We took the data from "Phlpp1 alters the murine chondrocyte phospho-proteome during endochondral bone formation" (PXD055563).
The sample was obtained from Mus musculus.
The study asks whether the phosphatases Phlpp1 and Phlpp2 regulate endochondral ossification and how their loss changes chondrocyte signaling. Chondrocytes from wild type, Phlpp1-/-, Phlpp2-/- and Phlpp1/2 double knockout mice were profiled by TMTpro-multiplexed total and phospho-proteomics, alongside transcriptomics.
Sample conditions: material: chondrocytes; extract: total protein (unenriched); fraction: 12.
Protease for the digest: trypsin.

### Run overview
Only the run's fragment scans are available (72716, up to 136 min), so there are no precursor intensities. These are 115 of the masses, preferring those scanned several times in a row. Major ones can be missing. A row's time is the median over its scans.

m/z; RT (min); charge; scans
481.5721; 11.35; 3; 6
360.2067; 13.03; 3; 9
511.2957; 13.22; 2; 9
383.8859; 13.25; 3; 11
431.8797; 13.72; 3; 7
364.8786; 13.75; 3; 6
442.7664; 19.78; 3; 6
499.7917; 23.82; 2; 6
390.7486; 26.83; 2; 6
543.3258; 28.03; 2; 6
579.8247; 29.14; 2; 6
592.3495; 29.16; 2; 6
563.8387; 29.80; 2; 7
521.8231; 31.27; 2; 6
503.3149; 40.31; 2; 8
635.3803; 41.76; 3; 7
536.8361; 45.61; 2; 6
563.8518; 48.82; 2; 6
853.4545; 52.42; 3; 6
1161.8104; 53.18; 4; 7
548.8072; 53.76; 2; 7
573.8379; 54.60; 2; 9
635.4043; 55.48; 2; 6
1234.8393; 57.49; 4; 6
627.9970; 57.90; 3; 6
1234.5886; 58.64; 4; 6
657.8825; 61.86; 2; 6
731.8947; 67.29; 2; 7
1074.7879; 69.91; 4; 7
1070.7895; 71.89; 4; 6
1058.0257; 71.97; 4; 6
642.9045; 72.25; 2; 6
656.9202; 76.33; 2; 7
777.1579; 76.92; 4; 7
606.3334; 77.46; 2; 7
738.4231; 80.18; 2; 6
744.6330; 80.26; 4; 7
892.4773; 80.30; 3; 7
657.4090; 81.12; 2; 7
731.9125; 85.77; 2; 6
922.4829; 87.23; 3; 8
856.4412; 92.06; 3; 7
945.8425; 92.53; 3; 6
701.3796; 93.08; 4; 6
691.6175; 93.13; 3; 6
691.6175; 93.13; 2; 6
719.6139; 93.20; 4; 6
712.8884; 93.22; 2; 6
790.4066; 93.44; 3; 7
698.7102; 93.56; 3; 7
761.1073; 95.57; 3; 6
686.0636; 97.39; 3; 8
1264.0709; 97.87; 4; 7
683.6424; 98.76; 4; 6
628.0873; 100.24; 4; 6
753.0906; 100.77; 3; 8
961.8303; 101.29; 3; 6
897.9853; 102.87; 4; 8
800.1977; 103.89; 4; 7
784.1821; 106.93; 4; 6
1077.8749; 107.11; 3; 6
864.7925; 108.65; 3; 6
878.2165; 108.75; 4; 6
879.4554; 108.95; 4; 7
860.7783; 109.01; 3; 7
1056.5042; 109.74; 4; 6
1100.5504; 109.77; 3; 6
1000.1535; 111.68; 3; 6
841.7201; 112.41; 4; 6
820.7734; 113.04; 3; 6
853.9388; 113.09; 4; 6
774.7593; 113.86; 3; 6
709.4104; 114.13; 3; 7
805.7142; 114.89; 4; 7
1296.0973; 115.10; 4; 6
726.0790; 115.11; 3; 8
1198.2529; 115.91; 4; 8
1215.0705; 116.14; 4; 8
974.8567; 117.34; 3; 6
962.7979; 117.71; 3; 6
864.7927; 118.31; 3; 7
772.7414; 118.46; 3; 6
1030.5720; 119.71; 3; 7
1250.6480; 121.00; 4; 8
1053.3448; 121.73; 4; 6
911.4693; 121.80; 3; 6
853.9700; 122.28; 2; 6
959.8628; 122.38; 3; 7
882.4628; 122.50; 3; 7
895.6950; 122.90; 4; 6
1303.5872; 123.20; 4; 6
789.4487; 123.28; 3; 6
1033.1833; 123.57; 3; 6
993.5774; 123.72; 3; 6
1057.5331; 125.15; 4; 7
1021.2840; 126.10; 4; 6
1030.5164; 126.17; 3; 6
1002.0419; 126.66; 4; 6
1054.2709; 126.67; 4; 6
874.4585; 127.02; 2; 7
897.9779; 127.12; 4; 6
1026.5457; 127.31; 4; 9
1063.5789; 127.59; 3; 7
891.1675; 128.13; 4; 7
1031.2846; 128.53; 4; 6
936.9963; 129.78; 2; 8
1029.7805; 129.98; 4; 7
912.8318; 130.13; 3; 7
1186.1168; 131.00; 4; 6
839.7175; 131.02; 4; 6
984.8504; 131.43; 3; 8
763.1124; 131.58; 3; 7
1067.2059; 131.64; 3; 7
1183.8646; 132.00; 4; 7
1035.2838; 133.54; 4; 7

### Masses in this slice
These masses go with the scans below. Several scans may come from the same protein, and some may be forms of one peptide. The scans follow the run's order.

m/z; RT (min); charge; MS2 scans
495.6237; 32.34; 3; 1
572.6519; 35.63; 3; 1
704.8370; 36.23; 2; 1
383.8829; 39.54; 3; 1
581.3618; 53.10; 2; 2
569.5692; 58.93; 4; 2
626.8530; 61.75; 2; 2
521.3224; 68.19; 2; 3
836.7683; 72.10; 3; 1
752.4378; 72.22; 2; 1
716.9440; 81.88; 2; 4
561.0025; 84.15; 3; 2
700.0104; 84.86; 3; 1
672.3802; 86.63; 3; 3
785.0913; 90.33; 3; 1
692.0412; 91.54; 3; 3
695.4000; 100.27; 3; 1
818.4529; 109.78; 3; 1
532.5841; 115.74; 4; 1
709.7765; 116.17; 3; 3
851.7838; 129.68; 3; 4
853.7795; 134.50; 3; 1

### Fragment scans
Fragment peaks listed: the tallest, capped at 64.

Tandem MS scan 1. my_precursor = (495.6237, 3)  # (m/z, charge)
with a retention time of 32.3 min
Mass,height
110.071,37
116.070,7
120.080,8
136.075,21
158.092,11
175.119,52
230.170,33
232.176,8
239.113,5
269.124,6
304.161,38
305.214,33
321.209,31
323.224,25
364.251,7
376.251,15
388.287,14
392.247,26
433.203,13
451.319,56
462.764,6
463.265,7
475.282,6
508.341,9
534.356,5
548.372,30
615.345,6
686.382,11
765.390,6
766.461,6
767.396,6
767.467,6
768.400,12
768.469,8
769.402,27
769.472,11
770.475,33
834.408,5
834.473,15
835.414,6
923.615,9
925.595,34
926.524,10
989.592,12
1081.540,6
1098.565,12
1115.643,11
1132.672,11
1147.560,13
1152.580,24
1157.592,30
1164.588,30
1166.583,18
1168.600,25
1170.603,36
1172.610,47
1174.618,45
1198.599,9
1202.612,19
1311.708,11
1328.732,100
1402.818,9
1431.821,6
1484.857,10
Peptide candidates:
1) (tmtpro)-SVK(tmtpro)EEER - strong
Ions assigned: y(1)-NH3 at 158.092, y(1) at 175.119, y(2) at 304.161, cleaved tag at 305.214, a(1) at 364.251, b(1) at 392.247, y(3) at 433.203, b(3) at 923.615, precursor at 1484.857

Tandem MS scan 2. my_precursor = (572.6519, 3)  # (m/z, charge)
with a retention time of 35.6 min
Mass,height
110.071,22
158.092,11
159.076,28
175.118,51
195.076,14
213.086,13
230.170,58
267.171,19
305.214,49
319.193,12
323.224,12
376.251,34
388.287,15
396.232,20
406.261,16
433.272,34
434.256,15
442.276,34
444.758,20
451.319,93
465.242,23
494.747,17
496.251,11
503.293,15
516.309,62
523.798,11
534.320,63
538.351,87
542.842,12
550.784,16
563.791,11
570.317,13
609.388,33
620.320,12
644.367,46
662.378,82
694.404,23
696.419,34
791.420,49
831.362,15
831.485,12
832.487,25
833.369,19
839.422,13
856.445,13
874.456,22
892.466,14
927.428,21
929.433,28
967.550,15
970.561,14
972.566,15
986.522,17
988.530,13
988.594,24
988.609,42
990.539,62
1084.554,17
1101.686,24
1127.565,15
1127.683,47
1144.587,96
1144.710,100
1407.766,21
Peptide candidates:
1) (tmtpro)-AGTQETGASASK(tmtpro) - very strong
Ions assigned: cleaved tag at 305.214, b(1) at 376.251, b(2) at 433.272, y(1) at 451.319, b(3)-H2O at 516.309, b(3) at 534.320, y(2) at 538.351, y(3) at 609.388, b(4)-H2O at 644.367, b(4) at 662.378, y(4) at 696.419, b(5) at 791.420, b(6)-H2O at 874.456, b(6) at 892.466

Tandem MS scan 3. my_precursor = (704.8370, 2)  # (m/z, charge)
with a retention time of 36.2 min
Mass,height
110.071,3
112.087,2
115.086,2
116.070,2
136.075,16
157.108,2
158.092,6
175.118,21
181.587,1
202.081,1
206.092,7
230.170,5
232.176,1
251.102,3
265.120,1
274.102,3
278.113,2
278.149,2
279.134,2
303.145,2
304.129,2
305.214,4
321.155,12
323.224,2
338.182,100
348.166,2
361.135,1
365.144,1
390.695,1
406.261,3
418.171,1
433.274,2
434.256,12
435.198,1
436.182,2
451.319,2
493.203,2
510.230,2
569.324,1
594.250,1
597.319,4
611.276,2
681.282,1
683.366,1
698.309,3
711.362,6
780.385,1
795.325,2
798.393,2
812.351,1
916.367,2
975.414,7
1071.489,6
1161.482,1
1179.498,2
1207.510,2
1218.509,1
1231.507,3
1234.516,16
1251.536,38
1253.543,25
Peptide candidates:
1) (tmtpro)-EYNSTGDYR - very strong
Ions assigned: immonium R-NH3 at 112.087, immonium Y at 136.075, y(1)-H2O at 157.108, y(1)-NH3 at 158.092, y(1) at 175.118, internal NS at 202.081, internal TGD at 274.102, internal YN at 278.113, cleaved tag at 305.214, y(2)-NH3 at 321.155, y(2) at 338.182, internal STGD at 361.135, internal YNS at 365.144, a(1) at 406.261, b(1) at 434.256, y(3)-H2O at 435.198, y(3)-NH3 at 436.182, y(4)-NH3 at 493.203, y(4) at 510.230, a(2) at 569.324, y(5)-NH3 at 594.250, b(2) at 597.319, y(5) at 611.276, y(6)-NH3 at 681.282, a(3) at 683.366, y(6) at 698.309, b(3) at 711.362, b(4)-H2O at 780.385, y(7)-NH3 at 795.325, b(4) at 798.393, y(7) at 812.351, y(8) at 975.414, b(7) at 1071.489

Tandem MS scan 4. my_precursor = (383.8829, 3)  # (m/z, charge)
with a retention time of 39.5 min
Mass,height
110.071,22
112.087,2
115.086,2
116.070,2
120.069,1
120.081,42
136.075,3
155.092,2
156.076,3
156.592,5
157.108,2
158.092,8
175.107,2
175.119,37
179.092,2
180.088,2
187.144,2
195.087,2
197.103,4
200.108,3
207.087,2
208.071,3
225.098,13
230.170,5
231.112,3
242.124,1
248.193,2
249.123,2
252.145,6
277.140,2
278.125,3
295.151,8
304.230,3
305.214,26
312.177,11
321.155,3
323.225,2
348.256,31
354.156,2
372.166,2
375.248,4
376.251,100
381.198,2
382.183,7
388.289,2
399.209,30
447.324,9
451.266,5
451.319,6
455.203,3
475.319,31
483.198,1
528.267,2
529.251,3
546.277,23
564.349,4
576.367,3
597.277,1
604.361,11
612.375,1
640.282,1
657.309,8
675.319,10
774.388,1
Peptide candidates:
1) (tmtpro)-AVEFSHR - very strong
Ions assigned: immonium H at 110.071, immonium R-NH3 at 112.087, immonium F at 120.081, y(2)^2 at 156.592, y(1)-H2O at 157.108, y(1)-NH3 at 158.092, y(1) at 175.119, internal SH-CO at 197.103, y(3)^2 at 200.108, internal SH-H2O at 207.087, internal SH at 225.098, y(2)-NH3 at 295.151, cleaved tag at 305.214, y(2) at 312.177, a(1) at 348.256, internal FSH-H2O at 354.156, internal FSH at 372.166, b(1) at 376.251, y(3)-H2O at 381.198, y(3)-NH3 at 382.183, y(3) at 399.209, a(2) at 447.324, b(2) at 475.319, y(4)-H2O at 528.267, y(4)-NH3 at 529.251, y(4) at 546.277, a(3) at 576.367, b(3) at 604.361, y(5)-H2O at 657.309, y(5) at 675.319, y(6) at 774.388

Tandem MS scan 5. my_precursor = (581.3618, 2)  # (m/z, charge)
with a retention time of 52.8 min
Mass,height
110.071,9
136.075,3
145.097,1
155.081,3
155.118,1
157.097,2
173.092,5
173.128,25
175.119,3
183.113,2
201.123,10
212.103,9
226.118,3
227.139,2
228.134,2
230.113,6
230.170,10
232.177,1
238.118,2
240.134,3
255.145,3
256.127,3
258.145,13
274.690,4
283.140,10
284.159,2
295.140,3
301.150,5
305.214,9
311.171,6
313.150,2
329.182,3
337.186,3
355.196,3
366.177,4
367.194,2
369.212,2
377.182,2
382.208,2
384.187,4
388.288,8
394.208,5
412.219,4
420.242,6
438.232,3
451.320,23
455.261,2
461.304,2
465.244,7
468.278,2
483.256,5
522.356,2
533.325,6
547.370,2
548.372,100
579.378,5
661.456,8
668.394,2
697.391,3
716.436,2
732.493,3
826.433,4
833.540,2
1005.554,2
Peptide candidates:
1) TVGATALPK(tmtpro) - very strong
Ions assigned: internal AT-CO at 145.097, internal AT-H2O at 155.081, internal VG at 157.097, internal AT at 173.092, a(2) at 173.128, b(2)-H2O at 183.113, b(2) at 201.123, internal GAT-H2O at 212.103, internal VGA at 228.134, internal GAT at 230.113, b(3)-H2O at 240.134, b(3) at 258.145, internal GATA at 301.150, cleaved tag at 305.214, b(4)-H2O at 311.171, b(4) at 329.182, b(5)-H2O at 412.219, y(1) at 451.320, b(6)-H2O at 483.256, y(2) at 548.372, y(3) at 661.456, y(4) at 732.493, y(5) at 833.540

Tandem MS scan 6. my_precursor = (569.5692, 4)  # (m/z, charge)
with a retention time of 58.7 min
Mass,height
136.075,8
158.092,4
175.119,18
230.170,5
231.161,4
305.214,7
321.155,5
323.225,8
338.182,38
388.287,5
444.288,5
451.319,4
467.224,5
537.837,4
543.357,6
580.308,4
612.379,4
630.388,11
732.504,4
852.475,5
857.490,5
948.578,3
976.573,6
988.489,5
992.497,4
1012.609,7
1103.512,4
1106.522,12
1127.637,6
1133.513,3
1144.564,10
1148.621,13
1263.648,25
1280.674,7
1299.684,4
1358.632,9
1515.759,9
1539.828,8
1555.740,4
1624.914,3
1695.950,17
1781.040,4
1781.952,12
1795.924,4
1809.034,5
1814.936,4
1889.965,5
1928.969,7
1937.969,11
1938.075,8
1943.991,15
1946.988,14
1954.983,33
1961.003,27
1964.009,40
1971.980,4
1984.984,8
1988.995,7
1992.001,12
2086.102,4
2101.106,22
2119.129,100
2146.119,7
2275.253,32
Peptide candidates:
1) (tmtpro)-RVSISEGDDK(tmtpro)IEYR - very strong
Ions assigned: immonium Y at 136.075, y(1)-NH3 at 158.092, y(1) at 175.119, b(1)^2 at 231.161, cleaved tag at 305.214, y(2)-NH3 at 321.155, y(2) at 338.182, y(3) at 467.224, b(2)-NH3 at 543.357, y(4) at 580.308, b(3)-NH3 at 630.388, a(6) at 948.578, b(6) at 976.573, y(5) at 1012.609, y(6) at 1127.637, b(8) at 1148.621, b(9) at 1263.648, y(8) at 1299.684, y(10) at 1515.759, b(10) at 1695.950, a(11) at 1781.040, b(11) at 1809.034, y(13) at 1814.936, b(12) at 1938.075, precursor at 2275.253

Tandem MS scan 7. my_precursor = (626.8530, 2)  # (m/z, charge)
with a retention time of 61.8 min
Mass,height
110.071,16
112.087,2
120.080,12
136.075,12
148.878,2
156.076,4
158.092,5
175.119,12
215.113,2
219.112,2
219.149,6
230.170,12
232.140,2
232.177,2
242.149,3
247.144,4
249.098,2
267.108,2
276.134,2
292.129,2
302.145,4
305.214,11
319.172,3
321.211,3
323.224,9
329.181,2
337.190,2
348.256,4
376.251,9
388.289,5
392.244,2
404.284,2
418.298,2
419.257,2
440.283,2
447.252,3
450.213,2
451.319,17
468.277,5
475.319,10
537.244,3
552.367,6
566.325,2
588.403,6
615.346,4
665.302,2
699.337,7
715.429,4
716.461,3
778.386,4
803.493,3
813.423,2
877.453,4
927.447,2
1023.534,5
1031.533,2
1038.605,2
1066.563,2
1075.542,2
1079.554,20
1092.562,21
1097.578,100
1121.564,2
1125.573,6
Peptide candidates:
1) (tmtpro)-AVLQSMSGR - very strong
Ions assigned: immonium R-NH3 at 112.087, y(1)-NH3 at 158.092, y(1) at 175.119, y(2)-NH3 at 215.113, y(2) at 232.140, y(3)-NH3 at 302.145, cleaved tag at 305.214, y(3) at 319.172, a(1) at 348.256, b(1) at 376.251, y(4) at 450.213, b(2) at 475.319, y(5) at 537.244, b(3) at 588.403, y(6) at 665.302, b(4) at 716.461, y(7) at 778.386, b(5) at 803.493, y(8) at 877.453

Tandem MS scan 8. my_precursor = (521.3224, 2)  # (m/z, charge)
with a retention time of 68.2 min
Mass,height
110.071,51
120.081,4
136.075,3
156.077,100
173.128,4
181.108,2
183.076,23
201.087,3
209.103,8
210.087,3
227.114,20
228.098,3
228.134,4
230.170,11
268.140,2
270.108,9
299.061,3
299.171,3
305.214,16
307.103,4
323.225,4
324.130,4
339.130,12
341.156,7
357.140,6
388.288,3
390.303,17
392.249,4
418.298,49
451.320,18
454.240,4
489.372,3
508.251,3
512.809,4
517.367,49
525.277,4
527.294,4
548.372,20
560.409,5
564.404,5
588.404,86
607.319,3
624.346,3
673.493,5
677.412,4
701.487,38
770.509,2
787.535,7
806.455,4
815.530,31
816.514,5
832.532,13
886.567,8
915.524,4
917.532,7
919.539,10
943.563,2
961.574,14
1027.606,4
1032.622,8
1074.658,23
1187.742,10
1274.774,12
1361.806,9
Peptide candidates:
1) (tmtpro)-IVALNAH - very strong
Ions assigned: immonium H at 110.071, y(1) at 156.077, y(2)-H2O at 209.103, y(2) at 227.114, internal LN at 228.134, internal ALN at 299.171, cleaved tag at 305.214, y(3)-NH3 at 324.130, y(3) at 341.156, a(1) at 390.303, b(1) at 418.298, y(4) at 454.240, a(2) at 489.372, y(5)-NH3 at 508.251, precursor-NH3^2 at 512.809, b(2) at 517.367, y(5) at 525.277, a(3) at 560.409, b(3) at 588.404, y(6)-NH3 at 607.319, y(6) at 624.346, a(4) at 673.493, b(4) at 701.487, a(5) at 787.535, b(5) at 815.530, b(6) at 886.567

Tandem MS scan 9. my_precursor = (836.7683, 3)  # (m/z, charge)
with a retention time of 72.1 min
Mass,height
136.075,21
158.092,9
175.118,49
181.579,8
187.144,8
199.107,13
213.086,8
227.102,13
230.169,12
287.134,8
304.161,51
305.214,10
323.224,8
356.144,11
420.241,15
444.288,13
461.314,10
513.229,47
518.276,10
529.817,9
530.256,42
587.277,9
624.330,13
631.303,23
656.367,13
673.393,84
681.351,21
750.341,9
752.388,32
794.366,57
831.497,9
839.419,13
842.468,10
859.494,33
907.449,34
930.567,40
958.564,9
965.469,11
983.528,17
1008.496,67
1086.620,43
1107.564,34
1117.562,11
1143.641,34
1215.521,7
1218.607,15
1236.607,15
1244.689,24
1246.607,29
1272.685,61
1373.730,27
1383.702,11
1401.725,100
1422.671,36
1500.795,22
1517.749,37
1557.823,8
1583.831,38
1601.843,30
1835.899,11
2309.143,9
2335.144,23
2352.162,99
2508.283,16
Peptide candidates:
1) (tmtpro)-RPDVSVQGEEVTLYTPEER - very strong
Ions assigned: immonium Y at 136.075, y(1)-NH3 at 158.092, y(1) at 175.118, internal TP at 199.107, internal PD at 213.086, internal PE at 227.102, y(2)-NH3 at 287.134, y(2) at 304.161, cleaved tag at 305.214, internal PEE at 356.144, b(1) at 461.314, y(4)-NH3 at 513.229, y(4) at 530.256, y(5) at 631.303, b(3)-NH3 at 656.367, b(3) at 673.393, y(6) at 794.366, a(5) at 831.497, b(5)-NH3 at 842.468, b(5) at 859.494, y(7) at 907.449, a(6) at 930.567, b(6) at 958.564, y(8) at 1008.496, b(7) at 1086.620, y(9) at 1107.564, b(8) at 1143.641, y(10)-H2O at 1218.607, y(10) at 1236.607, a(9) at 1244.689, b(9) at 1272.685, a(10) at 1373.730, b(10) at 1401.725, y(12) at 1422.671, b(11) at 1500.795, b(12)-H2O at 1583.831, b(12) at 1601.843, y(16) at 1835.899, precursor at 2508.283

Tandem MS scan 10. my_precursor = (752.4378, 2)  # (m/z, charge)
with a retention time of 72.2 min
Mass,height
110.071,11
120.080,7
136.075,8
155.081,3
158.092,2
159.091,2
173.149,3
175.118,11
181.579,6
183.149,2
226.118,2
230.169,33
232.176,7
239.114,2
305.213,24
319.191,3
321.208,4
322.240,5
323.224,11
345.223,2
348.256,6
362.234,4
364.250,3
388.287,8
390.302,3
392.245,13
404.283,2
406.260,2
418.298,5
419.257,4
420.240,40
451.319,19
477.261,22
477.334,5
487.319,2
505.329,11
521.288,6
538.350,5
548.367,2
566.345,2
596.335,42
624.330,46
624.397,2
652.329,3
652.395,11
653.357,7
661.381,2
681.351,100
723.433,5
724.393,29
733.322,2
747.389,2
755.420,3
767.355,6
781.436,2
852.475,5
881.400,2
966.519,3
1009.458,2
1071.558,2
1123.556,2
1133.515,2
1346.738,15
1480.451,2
Peptide candidates:
1) (tmtpro)-SLFAENSK(tmtpro) - very strong
Ions assigned: immonium F at 120.080, cleaved tag at 305.213, a(1) at 364.250, b(1) at 392.245, y(1) at 451.319, a(2) at 477.334, b(2)-H2O at 487.319, b(2) at 505.329, y(2) at 538.350, a(3) at 624.397, b(3) at 652.395, b(4) at 723.433, y(4) at 781.436, b(5) at 852.475, b(6) at 966.519

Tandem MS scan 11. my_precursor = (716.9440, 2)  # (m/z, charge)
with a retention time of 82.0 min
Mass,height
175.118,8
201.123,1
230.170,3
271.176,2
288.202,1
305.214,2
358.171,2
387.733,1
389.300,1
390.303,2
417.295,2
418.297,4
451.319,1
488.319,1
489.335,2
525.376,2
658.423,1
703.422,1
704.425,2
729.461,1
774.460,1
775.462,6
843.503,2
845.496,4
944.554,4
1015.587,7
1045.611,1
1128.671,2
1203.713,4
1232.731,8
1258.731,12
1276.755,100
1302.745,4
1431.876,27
Peptide candidates:
1) (tmtpro)-LATNAAVTVLR - very strong
Ions assigned: y(1) at 175.118, y(2)-NH3 at 271.176, y(2) at 288.202, cleaved tag at 305.214, internal ATNA at 358.171, a(1) at 390.303, b(1) at 418.297, y(4) at 488.319, b(2) at 489.335, y(6) at 658.423, b(4) at 704.425, y(7) at 729.461, b(5) at 775.462, y(8) at 843.503, y(9) at 944.554, y(10) at 1015.587

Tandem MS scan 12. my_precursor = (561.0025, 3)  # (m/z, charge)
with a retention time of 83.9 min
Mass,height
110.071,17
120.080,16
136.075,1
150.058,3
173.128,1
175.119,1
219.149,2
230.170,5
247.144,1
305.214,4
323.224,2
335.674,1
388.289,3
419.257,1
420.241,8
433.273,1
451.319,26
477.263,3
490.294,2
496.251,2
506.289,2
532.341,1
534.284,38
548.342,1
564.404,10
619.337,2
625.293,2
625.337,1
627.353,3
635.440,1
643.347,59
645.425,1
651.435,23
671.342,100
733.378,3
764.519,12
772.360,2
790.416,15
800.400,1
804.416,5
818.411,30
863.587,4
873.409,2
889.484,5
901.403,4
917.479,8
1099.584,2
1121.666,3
Peptide candidates:
1) (tmtpro)-N(deam)GGHFVISIK(tmtpro) - very strong
Ions assigned: immonium H at 110.071, immonium F at 120.080, internal FV-CO at 219.149, internal FV at 247.144, cleaved tag at 305.214, b(1) at 420.241, y(1) at 451.319, b(2) at 477.263, a(3) at 506.289, b(3) at 534.284, y(2) at 564.404, a(4) at 643.347, y(3) at 651.435, b(4) at 671.342, y(4) at 764.519, a(5) at 790.416, b(5)-H2O at 800.400, b(5) at 818.411, y(5) at 863.587, a(6) at 889.484, b(6) at 917.479, b(8)-H2O at 1099.584

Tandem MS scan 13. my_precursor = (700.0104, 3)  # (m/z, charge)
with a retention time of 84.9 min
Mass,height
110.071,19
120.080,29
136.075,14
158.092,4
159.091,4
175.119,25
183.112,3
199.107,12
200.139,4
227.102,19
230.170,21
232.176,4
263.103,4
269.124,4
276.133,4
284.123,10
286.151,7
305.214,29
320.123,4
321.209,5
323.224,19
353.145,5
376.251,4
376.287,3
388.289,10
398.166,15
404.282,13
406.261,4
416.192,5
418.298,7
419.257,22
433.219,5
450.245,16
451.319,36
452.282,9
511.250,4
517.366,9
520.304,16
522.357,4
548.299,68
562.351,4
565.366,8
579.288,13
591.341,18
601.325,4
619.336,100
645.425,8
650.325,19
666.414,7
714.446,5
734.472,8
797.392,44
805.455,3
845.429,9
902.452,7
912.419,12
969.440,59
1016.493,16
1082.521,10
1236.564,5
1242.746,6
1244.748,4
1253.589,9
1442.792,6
Peptide candidates:
1) (tmtpro)-NEAPEGNLGDFAEFQR - very strong
Ions assigned: immonium F at 120.080, y(1)-NH3 at 158.092, y(1) at 175.119, internal PE-CO at 199.107, internal PE at 227.102, internal DF at 263.103, internal FQ at 276.133, internal PEG at 284.123, y(2)-NH3 at 286.151, cleaved tag at 305.214, internal GDF at 320.123, internal PEGN at 398.166, b(1) at 419.257, y(3)-NH3 at 433.219, y(3) at 450.245, internal PEGNL at 511.250, a(2) at 520.304, b(2) at 548.299, y(4) at 579.288, a(3) at 591.341, b(3)-H2O at 601.325, b(3) at 619.336, y(5) at 650.325, y(6) at 797.392, b(5) at 845.429, b(6) at 902.452, y(7) at 912.419, y(8) at 969.440, b(7) at 1016.493, y(9) at 1082.521, y(11)-NH3 at 1236.564, y(11) at 1253.589

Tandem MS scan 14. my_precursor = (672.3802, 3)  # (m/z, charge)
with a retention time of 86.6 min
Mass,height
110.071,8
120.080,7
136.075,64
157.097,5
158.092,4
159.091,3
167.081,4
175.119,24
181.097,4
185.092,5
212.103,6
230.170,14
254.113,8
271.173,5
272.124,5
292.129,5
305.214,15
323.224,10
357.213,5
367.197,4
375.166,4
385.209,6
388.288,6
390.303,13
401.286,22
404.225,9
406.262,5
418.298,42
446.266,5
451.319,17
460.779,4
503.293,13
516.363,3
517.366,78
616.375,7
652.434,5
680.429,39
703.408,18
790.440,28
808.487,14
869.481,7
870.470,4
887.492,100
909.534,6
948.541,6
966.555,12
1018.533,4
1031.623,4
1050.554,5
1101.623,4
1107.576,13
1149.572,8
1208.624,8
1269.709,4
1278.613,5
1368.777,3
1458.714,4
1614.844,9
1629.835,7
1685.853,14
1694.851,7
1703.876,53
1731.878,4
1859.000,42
Peptide candidates:
1) (tmtpro)-K(tmtpro)EMGNTVMDIIR - strong
Ions assigned: y(1)-NH3 at 158.092, y(1) at 175.119, y(2)-NH3 at 271.173, cleaved tag at 305.214, y(3) at 401.286, y(9) at 1018.533, y(10) at 1149.572, b(6) at 1269.709, y(11) at 1278.613, b(7) at 1368.777, b(9) at 1614.844

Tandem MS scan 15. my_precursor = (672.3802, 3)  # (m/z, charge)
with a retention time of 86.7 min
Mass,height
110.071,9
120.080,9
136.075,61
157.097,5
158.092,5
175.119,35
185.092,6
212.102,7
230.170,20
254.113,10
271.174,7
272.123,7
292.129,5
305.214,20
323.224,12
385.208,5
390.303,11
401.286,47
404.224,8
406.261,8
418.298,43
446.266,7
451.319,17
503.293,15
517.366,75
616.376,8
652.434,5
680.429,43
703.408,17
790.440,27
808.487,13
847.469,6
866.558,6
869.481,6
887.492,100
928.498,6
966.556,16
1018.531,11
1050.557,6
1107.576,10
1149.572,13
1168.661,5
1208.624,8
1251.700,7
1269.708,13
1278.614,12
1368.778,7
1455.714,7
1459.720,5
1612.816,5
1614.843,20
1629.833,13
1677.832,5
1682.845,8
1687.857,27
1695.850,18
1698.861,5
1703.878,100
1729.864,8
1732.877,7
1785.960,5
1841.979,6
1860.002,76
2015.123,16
The same precursor as scan 14 and at about the same time. The peaks in common include scan 14's b(6), b(7), b(9), y(1), y(3), y(9), y(10) and y(11).
Peptide candidates:
1) (tmtpro)-K(tmtpro)EMGNTVMDIIR - very strong
Ions assigned: y(1)-NH3 at 158.092, y(1) at 175.119, y(2)-NH3 at 271.174, cleaved tag at 305.214, y(3) at 401.286, y(7) at 847.469, b(2) at 866.558, y(9) at 1018.531, y(10) at 1149.572, b(5) at 1168.661, b(6)-H2O at 1251.700, b(6) at 1269.708, y(11) at 1278.614, b(7) at 1368.778, b(9) at 1614.843, precursor at 2015.123

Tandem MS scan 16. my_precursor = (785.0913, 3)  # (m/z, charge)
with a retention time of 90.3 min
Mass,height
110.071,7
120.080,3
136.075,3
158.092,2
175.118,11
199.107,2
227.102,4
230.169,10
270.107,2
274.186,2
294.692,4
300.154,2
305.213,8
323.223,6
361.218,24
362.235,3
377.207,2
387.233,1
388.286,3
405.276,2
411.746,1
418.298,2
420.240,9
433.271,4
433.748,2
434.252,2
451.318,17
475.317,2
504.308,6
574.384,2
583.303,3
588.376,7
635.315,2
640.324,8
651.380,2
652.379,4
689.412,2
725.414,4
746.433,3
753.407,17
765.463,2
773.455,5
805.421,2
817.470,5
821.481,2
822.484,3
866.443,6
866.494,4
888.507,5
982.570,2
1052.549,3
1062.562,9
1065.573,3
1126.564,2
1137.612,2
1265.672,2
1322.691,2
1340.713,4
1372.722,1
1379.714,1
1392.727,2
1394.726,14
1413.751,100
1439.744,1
Peptide candidates:
1) (tmtpro)-N(deam)YGILADATEQVGQHK(tmtpro) - very strong
Ions assigned: immonium H at 110.071, immonium Y at 136.075, y(2)^2 at 294.692, internal LAD at 300.154, cleaved tag at 305.213, y(4)^2 at 387.233, b(1) at 420.240, y(1) at 451.318, b(2) at 583.303, y(2) at 588.376, b(3) at 640.324, a(4) at 725.414, b(4) at 753.407, y(4) at 773.455, b(5) at 866.494, b(7) at 1052.549

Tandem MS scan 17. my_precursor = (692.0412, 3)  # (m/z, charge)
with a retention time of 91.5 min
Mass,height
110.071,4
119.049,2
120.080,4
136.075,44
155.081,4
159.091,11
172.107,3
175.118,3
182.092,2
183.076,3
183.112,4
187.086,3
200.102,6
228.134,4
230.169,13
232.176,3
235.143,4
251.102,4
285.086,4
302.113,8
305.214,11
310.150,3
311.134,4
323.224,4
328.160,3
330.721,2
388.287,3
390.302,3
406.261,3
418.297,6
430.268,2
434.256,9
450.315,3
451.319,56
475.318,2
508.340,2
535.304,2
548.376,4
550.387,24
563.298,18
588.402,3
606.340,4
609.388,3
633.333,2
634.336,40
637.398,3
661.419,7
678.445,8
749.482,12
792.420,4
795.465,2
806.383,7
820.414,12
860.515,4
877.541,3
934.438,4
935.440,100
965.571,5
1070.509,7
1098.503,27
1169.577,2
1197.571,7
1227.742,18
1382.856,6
Peptide candidates:
1) (tmtpro)-EEAWDYVQAQVK(tmtpro) - very strong
Ions assigned: immonium Y at 136.075, immonium W at 159.091, internal QA-CO at 172.107, internal QA at 200.102, internal VQ at 228.134, internal WD at 302.113, cleaved tag at 305.214, internal QAQ at 328.160, a(1) at 406.261, b(1) at 434.256, y(1) at 451.319, a(2) at 535.304, y(2) at 550.387, b(2) at 563.298, a(3) at 606.340, b(3) at 634.336, y(3)-NH3 at 661.419, y(3) at 678.445, y(4) at 749.482, a(4) at 792.420, b(4) at 820.414, y(5)-NH3 at 860.515, y(5) at 877.541, b(5) at 935.440, a(6) at 1070.509, b(6) at 1098.503, a(7) at 1169.577, b(7) at 1197.571

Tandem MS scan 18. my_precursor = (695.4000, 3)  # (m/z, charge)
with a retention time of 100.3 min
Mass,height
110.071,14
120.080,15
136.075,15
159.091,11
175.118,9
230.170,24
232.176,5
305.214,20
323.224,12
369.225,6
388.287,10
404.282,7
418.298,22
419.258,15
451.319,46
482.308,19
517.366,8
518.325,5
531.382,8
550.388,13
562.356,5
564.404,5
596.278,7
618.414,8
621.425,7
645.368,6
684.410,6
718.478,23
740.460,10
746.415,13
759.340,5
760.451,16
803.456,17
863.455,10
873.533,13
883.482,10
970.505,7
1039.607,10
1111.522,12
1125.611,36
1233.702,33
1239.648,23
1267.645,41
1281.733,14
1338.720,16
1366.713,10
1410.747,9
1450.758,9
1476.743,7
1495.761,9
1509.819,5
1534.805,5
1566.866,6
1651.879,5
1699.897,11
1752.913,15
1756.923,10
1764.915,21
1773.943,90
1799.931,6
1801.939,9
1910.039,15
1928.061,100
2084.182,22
Peptide candidates:
1) (tmtpro)-NVGLDIEAEVPAVK(tmtpro) plus a sodium ion in place of a proton (+21.982 Da), site not determined - strong
Ions assigned: cleaved tag at 305.214, b(1) at 419.258, y(1) at 451.319, b(2) at 518.325, y(2) at 550.388, y(3) at 621.425, y(4) at 718.478, y(11)-H2O^2 at 746.415, b(5) at 803.456, y(7) at 1039.607, a(9) at 1239.648, b(9) at 1267.645, y(9) at 1281.733, a(10) at 1338.720, b(10) at 1366.713, b(12) at 1534.805, y(12) at 1566.866, precursor at 2084.182

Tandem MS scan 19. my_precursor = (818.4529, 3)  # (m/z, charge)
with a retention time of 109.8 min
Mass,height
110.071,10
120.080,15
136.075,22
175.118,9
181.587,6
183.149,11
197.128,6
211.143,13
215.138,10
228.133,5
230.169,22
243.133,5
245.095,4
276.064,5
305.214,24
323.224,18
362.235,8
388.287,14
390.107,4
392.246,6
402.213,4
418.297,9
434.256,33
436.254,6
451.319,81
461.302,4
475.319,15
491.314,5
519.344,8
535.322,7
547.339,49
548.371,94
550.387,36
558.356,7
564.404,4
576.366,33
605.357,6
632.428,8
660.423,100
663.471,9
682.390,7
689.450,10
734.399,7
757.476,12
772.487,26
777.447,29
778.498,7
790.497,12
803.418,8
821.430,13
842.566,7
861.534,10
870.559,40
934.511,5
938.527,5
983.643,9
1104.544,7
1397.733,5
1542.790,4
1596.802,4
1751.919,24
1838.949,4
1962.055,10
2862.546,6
Peptide candidates:
1) (tmtpro)-EILPLIEDSSNC(cam)DIVK(tmtpro) - very strong
Ions assigned: cleaved tag at 305.214, internal NC(cam)D at 390.107, b(1) at 434.256, y(1) at 451.319, a(2) at 519.344, b(2) at 547.339, y(2) at 550.387, a(3) at 632.428, b(3) at 660.423, y(3) at 663.471, b(4) at 757.476, y(4) at 778.498, a(5) at 842.566, b(5) at 870.559, y(5) at 938.527, b(6) at 983.643

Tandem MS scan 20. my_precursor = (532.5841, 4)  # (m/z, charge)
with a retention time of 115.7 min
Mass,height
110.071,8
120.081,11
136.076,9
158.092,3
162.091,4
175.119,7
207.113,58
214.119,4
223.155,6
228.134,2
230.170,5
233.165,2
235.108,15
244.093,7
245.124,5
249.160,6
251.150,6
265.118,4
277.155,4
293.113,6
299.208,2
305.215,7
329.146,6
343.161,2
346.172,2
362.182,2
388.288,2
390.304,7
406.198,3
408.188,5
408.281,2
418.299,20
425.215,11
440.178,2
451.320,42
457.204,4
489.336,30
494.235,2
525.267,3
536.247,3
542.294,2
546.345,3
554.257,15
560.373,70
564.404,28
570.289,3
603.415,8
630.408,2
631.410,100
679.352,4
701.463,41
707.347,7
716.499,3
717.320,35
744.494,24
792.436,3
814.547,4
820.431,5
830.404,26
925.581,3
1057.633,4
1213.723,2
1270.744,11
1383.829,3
Peptide candidates:
1) (tmtpro)-LAAAILGGVDQIHIK(tmtpro) - very strong
Ions assigned: immonium H at 110.071, internal AAA at 214.119, internal IH-CO at 223.155, internal LGG at 228.134, internal DQ at 244.093, internal IH at 251.150, cleaved tag at 305.215, internal GGVD at 329.146, internal VDQ at 343.161, a(1) at 390.304, b(1) at 418.299, y(1) at 451.320, b(2) at 489.336, internal DQIH at 494.235, b(3) at 560.373, y(2) at 564.404, a(4) at 603.415, b(4) at 631.410, y(3) at 701.463, a(5) at 716.499, b(5) at 744.494, y(4) at 814.547, y(5)-NH3 at 925.581, y(6) at 1057.633, y(8) at 1213.723, y(9) at 1270.744, y(10) at 1383.829

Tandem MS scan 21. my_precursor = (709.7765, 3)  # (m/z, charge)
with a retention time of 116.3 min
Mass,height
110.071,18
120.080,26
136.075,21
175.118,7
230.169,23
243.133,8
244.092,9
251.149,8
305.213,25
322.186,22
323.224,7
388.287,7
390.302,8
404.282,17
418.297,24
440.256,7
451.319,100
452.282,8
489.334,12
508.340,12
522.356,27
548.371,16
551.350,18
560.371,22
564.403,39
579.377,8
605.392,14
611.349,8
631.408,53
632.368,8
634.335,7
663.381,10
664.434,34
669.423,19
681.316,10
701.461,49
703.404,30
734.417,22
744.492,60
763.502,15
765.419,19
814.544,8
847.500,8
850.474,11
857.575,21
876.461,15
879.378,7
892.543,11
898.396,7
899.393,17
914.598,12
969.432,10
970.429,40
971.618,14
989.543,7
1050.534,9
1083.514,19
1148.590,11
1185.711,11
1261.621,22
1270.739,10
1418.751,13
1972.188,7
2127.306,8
Same neutral mass as scan 20, at another charge. Recurring here: that scan's b(3), b(4), b(5), y(1), y(2), y(3), y(4) and y(9).
Peptide candidates:
1) (tmtpro)-LAAAILGGVDQIHIK(tmtpro) - very strong
Ions assigned: immonium H at 110.071, cleaved tag at 305.213, a(1) at 390.302, b(1) at 418.297, y(1) at 451.319, b(2) at 489.334, b(3) at 560.371, y(2) at 564.403, b(4) at 631.408, y(3) at 701.461, b(5) at 744.492, y(4) at 814.544, b(6) at 857.575, b(7) at 914.598, b(8) at 971.618, b(10) at 1185.711, y(9) at 1270.739, precursor at 2127.306

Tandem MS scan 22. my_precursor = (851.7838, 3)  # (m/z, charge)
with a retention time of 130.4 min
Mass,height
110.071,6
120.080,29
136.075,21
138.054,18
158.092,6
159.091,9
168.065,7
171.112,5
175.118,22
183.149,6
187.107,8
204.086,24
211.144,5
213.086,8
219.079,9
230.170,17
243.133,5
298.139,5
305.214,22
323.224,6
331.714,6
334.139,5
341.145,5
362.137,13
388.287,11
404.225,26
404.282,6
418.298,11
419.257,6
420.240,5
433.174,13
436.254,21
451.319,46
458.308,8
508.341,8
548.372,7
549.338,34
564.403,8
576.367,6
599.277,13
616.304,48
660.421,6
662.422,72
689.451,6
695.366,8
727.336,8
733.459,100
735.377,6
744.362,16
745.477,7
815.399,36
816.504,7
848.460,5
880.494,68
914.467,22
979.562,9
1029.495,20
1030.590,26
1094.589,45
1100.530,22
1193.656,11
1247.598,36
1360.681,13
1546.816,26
Peptide candidates:
1) (tmtpro)-MLIAM(ox)VDVIFADVAQPDQTR - very strong
Ions assigned: immonium F at 120.080, y(1)-NH3 at 158.092, internal VA at 171.112, y(1) at 175.118, internal PD at 213.086, internal AM(ox) at 219.079, cleaved tag at 305.214, internal FAD at 334.139, internal QPD at 341.145, internal M(ox)VD at 362.137, y(3) at 404.225, internal AM(ox)VD at 433.174, b(1) at 436.254, b(2) at 549.338, y(5)-NH3 at 599.277, y(5) at 616.304, b(3) at 662.422, y(6)-NH3 at 727.336, b(4) at 733.459, y(6) at 744.362, y(7) at 815.399, b(5) at 880.494, y(8) at 914.467, b(6) at 979.562, y(9) at 1029.495, b(7)-CH4SO at 1030.590, b(7) at 1094.589, y(10) at 1100.530, b(8) at 1193.656, y(11) at 1247.598, y(12) at 1360.681

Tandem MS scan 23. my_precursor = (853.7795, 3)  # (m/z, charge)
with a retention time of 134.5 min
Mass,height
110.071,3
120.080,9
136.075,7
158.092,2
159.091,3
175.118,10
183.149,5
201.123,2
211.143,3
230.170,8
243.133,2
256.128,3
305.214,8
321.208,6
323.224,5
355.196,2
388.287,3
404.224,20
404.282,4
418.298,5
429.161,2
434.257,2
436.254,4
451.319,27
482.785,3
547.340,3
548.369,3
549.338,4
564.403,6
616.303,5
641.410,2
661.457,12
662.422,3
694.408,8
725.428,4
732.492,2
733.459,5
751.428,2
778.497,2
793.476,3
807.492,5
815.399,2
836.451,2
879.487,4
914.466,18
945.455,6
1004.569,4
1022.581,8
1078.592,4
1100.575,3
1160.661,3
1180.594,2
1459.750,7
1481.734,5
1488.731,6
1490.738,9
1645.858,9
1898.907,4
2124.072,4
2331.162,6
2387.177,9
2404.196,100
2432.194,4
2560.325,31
Compared with scan 22, this peptide measures about 5.99 Da heavier. The peaks in common include that scan's b(2), b(3), b(4), y(1), y(3), y(5), y(7) and y(8). Moved by the same mass: that scan's b(7) to 1100.575.
Peptide candidates:
1) (tmtpro)-MLIAMVDVIFADVAQPDQTR, carrying a sodium ion in place of a proton (+21.982 Da) at an undetermined site - strong
Ions assigned: immonium F at 120.080, y(1)-NH3 at 158.092, y(1) at 175.118, cleaved tag at 305.214, y(3) at 404.224, b(1) at 436.254, b(2) at 549.338, y(5) at 616.303, b(3) at 662.422, b(4) at 733.459, y(7) at 815.399, y(8) at 914.466, b(7) at 1100.575, y(13) at 1459.750, b(12) at 1645.858, y(19) at 2124.072

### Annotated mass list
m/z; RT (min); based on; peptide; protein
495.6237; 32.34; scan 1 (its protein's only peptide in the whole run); (tmtpro)-SVK(tmtpro)EEER; Gpatch11 (rests on one peptide)
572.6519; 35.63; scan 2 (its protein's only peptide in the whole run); (tmtpro)-AGTQETGASASK(tmtpro); Spats2l (rests on one peptide)
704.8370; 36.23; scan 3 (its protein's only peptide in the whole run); (tmtpro)-EYNSTGDYR; Tspan6 (rests on one peptide)
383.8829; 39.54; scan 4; (tmtpro)-AVEFSHR; Fbl (or a close relative)
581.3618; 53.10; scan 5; TVGATALPK(tmtpro); Cct8
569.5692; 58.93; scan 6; (tmtpro)-RVSISEGDDK(tmtpro)IEYR; Fbl
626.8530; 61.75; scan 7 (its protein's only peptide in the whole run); (tmtpro)-AVLQSMSGR; Chd7 (or a close relative) (rests on one peptide)
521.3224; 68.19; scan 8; (tmtpro)-IVALNAH; Fbl (or a close relative)
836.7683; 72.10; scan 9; (tmtpro)-RPDVSVQGEEVTLYTPEER; Exosc9
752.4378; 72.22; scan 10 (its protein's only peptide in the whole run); (tmtpro)-SLFAENSK(tmtpro); Dhx57 (rests on one peptide)
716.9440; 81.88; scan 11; (tmtpro)-LATNAAVTVLR; Cct8
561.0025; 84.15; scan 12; (tmtpro)-N(deam)GGHFVISIK(tmtpro); Fbl
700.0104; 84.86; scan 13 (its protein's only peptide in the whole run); (tmtpro)-NEAPEGNLGDFAEFQR; Gtf3c4 (rests on one peptide)
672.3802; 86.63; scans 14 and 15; (tmtpro)-K(tmtpro)EMGNTVMDIIR; Cd82
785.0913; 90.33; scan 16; (tmtpro)-N(deam)YGILADATEQVGQHK(tmtpro); Api5
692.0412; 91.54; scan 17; (tmtpro)-EEAWDYVQAQVK(tmtpro); Cd82
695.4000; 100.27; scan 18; (tmtpro)-NVGLDIEAEVPAVK(tmtpro) with a sodium ion in place of a proton (+21.982 Da); the site is not settled; Cct8
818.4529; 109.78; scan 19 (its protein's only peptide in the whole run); (tmtpro)-EILPLIEDSSNC(cam)DIVK(tmtpro); Zdhhc13 (rests on one peptide)
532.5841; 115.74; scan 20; (tmtpro)-LAAAILGGVDQIHIK(tmtpro); Fbl (or a close relative)
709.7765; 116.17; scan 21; (tmtpro)-LAAAILGGVDQIHIK(tmtpro); Fbl (or a close relative)
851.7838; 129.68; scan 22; (tmtpro)-MLIAM(ox)VDVIFADVAQPDQTR; Fbl
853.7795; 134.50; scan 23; (tmtpro)-MLIAMVDVIFADVAQPDQTR with a sodium ion in place of a proton (+21.982 Da) (unlocalised); Fbl

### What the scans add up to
- Scans 4, 6, 8, 12, 20, 21, 22 and 23: 6 peptides of rRNA 2'-O-methyltransferase fibrillarin (Fbl, P35550). These scans cover residues 128-141, 150-164, 195-201, 231-257 and 262-271 of its 327 residues. 3 of the peptides could also come from a close relative.
- Scans 5, 11 and 18: 3 peptides of T-complex protein 1 subunit theta (Cct8, P42932). These scans cover residues 327-335, 477-490 and 510-520 of its 548 residues.
- Scans 14, 15 and 17: 2 peptides of CD82 antigen (Cd82, P40237). These scans cover residues 115-126 and 137-148 of its 266 residues.